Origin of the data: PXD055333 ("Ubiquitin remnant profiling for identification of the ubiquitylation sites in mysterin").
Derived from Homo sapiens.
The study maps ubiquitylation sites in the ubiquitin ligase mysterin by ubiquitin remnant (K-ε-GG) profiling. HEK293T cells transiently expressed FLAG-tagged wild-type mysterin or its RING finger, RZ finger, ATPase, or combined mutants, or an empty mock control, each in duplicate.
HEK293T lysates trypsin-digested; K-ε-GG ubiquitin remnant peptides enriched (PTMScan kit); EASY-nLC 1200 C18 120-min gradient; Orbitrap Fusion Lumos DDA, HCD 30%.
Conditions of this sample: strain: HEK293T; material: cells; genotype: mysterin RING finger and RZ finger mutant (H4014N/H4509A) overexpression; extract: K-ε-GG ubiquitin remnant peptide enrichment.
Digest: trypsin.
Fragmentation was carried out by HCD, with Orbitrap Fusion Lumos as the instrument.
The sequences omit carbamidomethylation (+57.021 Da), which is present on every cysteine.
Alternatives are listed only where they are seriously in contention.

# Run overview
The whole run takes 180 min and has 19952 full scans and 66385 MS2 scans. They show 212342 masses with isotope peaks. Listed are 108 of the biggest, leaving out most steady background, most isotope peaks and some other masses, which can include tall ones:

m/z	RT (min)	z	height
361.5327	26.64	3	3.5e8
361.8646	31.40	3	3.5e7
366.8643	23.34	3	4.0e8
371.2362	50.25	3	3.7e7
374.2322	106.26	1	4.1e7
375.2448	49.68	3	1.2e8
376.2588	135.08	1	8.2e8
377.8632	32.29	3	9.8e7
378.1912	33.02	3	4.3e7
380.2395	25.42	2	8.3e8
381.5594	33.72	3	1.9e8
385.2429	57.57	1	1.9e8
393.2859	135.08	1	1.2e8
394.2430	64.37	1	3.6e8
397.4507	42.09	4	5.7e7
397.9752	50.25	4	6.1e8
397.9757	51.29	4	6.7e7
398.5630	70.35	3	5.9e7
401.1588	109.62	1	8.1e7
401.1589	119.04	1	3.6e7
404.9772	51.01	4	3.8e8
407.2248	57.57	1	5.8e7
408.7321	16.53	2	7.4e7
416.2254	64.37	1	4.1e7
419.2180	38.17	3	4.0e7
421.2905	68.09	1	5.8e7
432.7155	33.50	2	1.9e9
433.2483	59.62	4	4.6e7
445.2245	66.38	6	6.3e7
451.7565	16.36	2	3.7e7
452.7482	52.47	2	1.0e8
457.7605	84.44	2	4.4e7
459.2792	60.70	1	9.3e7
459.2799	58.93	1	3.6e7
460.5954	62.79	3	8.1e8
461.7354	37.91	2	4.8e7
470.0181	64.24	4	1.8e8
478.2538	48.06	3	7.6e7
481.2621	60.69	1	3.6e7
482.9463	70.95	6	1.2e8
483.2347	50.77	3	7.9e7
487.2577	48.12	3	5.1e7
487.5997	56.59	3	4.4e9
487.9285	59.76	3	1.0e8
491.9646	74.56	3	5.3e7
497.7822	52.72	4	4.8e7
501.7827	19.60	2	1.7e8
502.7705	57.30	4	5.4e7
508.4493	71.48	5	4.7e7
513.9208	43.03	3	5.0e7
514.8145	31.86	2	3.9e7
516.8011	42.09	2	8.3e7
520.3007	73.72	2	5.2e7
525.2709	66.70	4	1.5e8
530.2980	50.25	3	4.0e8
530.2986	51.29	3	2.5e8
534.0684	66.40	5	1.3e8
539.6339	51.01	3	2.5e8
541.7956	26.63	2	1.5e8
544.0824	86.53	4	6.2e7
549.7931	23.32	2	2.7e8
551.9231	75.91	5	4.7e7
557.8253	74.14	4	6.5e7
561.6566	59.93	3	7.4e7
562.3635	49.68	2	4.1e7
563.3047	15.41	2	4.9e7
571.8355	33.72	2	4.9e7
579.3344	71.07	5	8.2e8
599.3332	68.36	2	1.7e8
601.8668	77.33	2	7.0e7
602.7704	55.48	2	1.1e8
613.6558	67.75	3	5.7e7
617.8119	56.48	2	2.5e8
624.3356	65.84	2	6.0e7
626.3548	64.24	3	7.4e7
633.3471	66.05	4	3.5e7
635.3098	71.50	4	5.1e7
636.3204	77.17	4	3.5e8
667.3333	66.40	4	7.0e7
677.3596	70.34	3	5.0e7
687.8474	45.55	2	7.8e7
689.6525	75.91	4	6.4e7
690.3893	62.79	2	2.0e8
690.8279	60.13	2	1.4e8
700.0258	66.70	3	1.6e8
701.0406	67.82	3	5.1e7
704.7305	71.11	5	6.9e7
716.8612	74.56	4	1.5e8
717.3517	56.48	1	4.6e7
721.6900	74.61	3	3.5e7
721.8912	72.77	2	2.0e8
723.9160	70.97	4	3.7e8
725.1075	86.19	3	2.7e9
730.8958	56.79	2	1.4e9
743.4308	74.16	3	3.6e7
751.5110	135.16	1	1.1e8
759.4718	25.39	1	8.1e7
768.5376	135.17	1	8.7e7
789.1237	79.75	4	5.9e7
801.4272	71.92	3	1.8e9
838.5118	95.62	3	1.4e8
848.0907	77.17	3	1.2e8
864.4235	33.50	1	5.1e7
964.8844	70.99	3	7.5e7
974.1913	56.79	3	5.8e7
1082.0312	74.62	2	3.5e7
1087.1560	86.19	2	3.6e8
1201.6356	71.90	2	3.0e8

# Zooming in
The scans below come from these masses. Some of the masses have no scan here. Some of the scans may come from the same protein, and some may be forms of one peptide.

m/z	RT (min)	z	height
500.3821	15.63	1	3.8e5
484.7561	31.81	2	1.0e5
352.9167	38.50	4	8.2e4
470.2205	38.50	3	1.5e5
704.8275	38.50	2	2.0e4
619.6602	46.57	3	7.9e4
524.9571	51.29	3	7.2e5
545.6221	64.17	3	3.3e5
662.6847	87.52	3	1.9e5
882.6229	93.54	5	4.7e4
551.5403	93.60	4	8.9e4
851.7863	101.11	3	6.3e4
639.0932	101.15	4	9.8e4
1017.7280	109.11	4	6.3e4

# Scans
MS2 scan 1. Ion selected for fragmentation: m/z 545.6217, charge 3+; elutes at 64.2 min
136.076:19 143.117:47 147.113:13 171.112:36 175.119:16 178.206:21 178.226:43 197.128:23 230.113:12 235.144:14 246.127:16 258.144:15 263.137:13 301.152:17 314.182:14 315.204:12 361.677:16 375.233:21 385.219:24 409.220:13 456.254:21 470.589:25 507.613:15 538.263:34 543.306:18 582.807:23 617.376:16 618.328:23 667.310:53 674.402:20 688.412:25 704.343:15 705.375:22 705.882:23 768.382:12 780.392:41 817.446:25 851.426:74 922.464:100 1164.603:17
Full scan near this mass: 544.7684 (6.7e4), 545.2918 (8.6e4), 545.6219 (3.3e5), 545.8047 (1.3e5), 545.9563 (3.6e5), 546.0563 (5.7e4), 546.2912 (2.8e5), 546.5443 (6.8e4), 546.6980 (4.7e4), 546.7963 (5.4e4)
Interpretation: VASAAAK(gg)AALEEFSR
Certainty: high, 99%
Source protein: SWI/SNF complex subunit SMARCC1 (SMARCC1, Q92922)
Explained peaks: a2 at 143.117; b2 at 171.112; y1 at 175.119; int(ASA) at 230.113; b3 at 258.144; int(ASAA) at 301.152; int(AK(gg)) at 314.182; int(AAK(gg)) at 385.219; y3 at 409.220; int(AAAK(gg)) at 456.254; y4 at 538.263; y9++ at 582.807; y10++ at 618.328; y5 at 667.310; y6 at 780.392; y7 at 851.426; y8 at 922.464; y9 at 1164.603

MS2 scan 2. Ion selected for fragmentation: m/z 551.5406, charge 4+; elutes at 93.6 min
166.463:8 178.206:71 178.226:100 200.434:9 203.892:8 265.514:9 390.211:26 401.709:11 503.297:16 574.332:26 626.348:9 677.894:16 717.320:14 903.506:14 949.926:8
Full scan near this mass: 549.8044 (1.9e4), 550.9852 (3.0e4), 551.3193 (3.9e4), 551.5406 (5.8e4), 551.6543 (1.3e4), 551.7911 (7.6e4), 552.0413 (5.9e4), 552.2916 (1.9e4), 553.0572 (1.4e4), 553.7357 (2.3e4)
Interpretation: MDKVGDALEEVLSK(gg)ALSQR
Certainty: fairly high, 90%
Source protein: Growth arrest and DNA damage-inducible protein GADD45 alpha (GADD45A, P24522)
Explained peaks: y3 at 390.211; y4 at 503.297; y5 at 574.332; b7 at 717.320; y7 at 903.506

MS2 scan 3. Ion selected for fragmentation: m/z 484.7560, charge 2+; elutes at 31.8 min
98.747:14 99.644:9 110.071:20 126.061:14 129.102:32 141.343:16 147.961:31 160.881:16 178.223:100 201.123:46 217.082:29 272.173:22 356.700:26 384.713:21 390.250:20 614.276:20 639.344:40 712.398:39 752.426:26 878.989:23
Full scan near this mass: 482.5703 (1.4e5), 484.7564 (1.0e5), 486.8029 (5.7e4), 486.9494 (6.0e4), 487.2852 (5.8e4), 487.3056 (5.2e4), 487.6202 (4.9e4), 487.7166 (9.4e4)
Interpretation: TDIYSK(gg)K
Certainty: fairly high, 85%
Alternative assignments: anything else, very low, 15%
Source protein: SWI/SNF complex subunit SMARCC1 (SMARCC1, Q92922)
Explained peaks: y1-H2O at 129.102; b2 at 217.082; y4 at 639.344; y5 at 752.426

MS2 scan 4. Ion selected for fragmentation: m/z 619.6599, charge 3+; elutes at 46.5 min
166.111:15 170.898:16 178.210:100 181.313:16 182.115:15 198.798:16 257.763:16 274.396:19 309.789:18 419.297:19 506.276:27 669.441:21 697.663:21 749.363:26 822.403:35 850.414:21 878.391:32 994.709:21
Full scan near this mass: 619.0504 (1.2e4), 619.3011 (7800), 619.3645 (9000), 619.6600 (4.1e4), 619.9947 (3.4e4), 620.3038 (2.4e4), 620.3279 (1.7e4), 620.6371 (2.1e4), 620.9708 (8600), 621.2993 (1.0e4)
Interpretation: K(gg)KYGLFKEENPYAR
Certainty: very low, 30%
Alternative assignments: KKYGLFK(gg)EENPYAR, very low, 20%; KK(gg)YGLFKEENPYAR, very low, 10%; anything else, low, 40%
The peaks do not settle the modification site.
Source protein: Pituitary tumor-transforming gene 1 protein-interacting protein (PTTG1IP, P53801), if the peptide is right
Explained peaks (first sequence): y4 at 506.276; y6 at 749.363; y7 at 878.391

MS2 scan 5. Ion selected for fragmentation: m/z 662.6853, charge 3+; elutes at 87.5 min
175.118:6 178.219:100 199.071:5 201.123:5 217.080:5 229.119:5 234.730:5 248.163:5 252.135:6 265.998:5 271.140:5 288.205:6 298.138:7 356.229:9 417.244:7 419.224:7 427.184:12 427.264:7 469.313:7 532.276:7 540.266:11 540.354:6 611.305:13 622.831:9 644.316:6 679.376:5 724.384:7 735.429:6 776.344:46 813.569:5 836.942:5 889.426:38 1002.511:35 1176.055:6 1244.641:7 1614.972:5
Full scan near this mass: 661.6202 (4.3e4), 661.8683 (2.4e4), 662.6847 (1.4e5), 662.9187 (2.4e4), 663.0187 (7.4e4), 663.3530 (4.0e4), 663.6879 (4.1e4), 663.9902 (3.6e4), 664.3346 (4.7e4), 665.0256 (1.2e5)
Interpretation: ESVELALK(gg)LLDEDEIR
Certainty: high, 99%
Source protein: 17S U2 SnRNP complex component HTATSF1 (HTATSF1, O43719)
Explained peaks: y1 at 175.118; b2-H2O at 199.071; int(VE-CO) at 201.123; b2 at 217.080; int(VE) at 229.119; y2 at 288.205; b3-H2O at 298.138; int(LK(gg)) at 356.229; y3 at 417.244; b4-H2O at 427.184; int(ALK(gg)) at 427.264; int(LK(gg)L) at 469.313; y4 at 532.276; b5-H2O at 540.266; int(LALK(gg)) at 540.354; b6-H2O at 611.305; y9++ at 622.831; y10++ at 679.376; b7-H2O at 724.384; y6 at 776.344; y7 at 889.426; y8 at 1002.511; y9 at 1244.641

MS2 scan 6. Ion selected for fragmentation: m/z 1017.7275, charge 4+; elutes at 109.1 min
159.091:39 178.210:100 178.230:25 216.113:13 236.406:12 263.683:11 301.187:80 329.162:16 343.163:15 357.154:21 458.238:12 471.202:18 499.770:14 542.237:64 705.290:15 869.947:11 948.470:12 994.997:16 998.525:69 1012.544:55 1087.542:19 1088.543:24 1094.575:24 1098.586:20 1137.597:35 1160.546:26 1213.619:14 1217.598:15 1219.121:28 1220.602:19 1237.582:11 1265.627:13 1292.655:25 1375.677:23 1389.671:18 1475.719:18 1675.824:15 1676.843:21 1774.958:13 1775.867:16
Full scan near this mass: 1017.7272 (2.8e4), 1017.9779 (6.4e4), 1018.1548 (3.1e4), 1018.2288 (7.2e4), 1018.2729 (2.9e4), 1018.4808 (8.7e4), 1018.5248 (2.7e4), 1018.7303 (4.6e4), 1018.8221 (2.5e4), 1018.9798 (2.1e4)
Interpretation: (ac)-AGWNAYIDNLMADGTCQDAAIVGYK(gg)DSPSVWAAVPGK
Certainty: fairly high, 90%
Source protein: Profilin-1 (PFN1, P07737)
Explained peaks: imm W at 159.091; y3 at 301.187; a3 at 329.162; int(IDN) at 343.163; b3 at 357.154; b4 at 471.202; b5 at 542.237; b6 at 705.290; y11 at 1098.586; b10 at 1160.546; y12 at 1213.619; y15 at 1675.824

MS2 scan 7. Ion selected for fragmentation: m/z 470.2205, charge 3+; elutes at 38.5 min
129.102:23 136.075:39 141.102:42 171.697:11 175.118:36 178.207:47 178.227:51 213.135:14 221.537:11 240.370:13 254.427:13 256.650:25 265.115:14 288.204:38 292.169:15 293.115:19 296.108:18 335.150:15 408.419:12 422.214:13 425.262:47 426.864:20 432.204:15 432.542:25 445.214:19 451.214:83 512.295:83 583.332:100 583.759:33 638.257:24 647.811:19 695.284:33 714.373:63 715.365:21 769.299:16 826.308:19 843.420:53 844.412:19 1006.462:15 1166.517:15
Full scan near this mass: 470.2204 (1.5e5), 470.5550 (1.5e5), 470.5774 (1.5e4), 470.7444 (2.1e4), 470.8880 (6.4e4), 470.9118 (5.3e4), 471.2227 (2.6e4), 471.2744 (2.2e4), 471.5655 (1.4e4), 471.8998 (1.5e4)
Interpretation: K(gg)CYEMASHLR
Certainty: high, 99%
Source protein: Profilin-1 (PFN1, P07737)
Explained peaks: imm Y at 136.075; y1 at 175.118; y3++ at 213.135; y4++ at 256.650; y2 at 288.204; y5++ at 292.169; int(YE) at 293.115; y7++ at 422.214; y3 at 425.262; y4 at 512.295; y5 at 583.332; y9++ at 583.759; b4 at 695.284; y6 at 714.373; y7 at 843.420; y9 at 1166.517

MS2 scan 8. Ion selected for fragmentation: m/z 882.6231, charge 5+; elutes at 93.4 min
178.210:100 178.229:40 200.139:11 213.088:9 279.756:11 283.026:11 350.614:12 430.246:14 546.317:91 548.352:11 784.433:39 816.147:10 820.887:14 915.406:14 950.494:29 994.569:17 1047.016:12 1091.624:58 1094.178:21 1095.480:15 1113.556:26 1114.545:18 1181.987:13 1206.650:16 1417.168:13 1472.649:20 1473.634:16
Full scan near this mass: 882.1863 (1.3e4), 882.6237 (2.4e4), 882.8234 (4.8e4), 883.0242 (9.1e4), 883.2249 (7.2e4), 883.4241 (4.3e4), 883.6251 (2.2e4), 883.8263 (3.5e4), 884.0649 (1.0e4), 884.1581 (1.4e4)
Interpretation: QVLVHWGFYPDSYDTWVHSNDVDAEIEDPPIPEKPWK
Certainty: low, 60%
Alternative assignments: anything else, low, 40%
Source protein: SWI/SNF complex subunit SMARCC1 (SMARCC1, Q92922), if the peptide is right
Explained peaks: a2 at 200.139; int(PD) at 213.088; y3 at 430.246; y9++ at 546.317; y6 at 784.433; b8-NH3 at 950.494; y8 at 994.569; y9 at 1091.624; b9-NH3 at 1113.556; y10 at 1206.650; b25-NH3++ at 1472.649

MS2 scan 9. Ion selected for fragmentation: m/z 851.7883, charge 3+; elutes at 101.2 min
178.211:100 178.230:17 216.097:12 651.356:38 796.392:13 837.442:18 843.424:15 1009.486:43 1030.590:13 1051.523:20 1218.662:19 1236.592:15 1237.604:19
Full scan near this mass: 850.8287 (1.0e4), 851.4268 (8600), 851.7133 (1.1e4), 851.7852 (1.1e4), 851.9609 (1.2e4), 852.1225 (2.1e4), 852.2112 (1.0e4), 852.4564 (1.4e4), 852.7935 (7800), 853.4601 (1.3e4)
Interpretation: KVLLPDLEFYVNLGDWPLEHR
Certainty: fairly high, 90%
Source protein: Protein O-glucosyltransferase 3 (POGLUT3, Q7Z4H8)
Explained peaks: y5 at 651.356; y6 at 837.442; y8 at 1009.486; b10 at 1218.662; y10 at 1236.592; y10 isotope at 1237.604

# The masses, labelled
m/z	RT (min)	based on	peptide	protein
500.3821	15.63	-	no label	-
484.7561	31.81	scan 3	TDIYSK(gg)K	SMARCC1
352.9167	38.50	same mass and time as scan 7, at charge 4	K(gg)CYEMASHLR	PFN1
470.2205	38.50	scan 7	K(gg)CYEMASHLR	PFN1
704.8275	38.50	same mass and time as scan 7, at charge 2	K(gg)CYEMASHLR	PFN1
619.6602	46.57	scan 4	K(gg)KYGLFKEENPYAR (only a guess)	PTTG1IP, if the peptide is right
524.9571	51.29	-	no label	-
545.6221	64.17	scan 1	VASAAAK(gg)AALEEFSR	SMARCC1
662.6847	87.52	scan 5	ESVELALK(gg)LLDEDEIR	HTATSF1
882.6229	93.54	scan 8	QVLVHWGFYPDSYDTWVHSNDVDAEIEDPPIPEKPWK (uncertain)	SMARCC1, if the peptide is right
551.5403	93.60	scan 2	MDKVGDALEEVLSK(gg)ALSQR	GADD45A
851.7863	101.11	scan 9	KVLLPDLEFYVNLGDWPLEHR	POGLUT3
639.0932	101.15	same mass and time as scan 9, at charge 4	KVLLPDLEFYVNLGDWPLEHR	POGLUT3
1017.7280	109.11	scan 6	(ac)-AGWNAYIDNLMADGTCQDAAIVGYK(gg)DSPSVWAAVPGK	PFN1

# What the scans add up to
- Scans 1 and 3: 2 peptides of SWI/SNF complex subunit SMARCC1 (SMARCC1, Q92922). These scans cover residues 603-609 and 710-724 of its 1105 residues. Scan 8 may belong here too.
- Scans 6 and 7: 2 peptides of Profilin-1 (PFN1, P07737). These scans cover residues 2-38 and 127-136 of its 140 residues.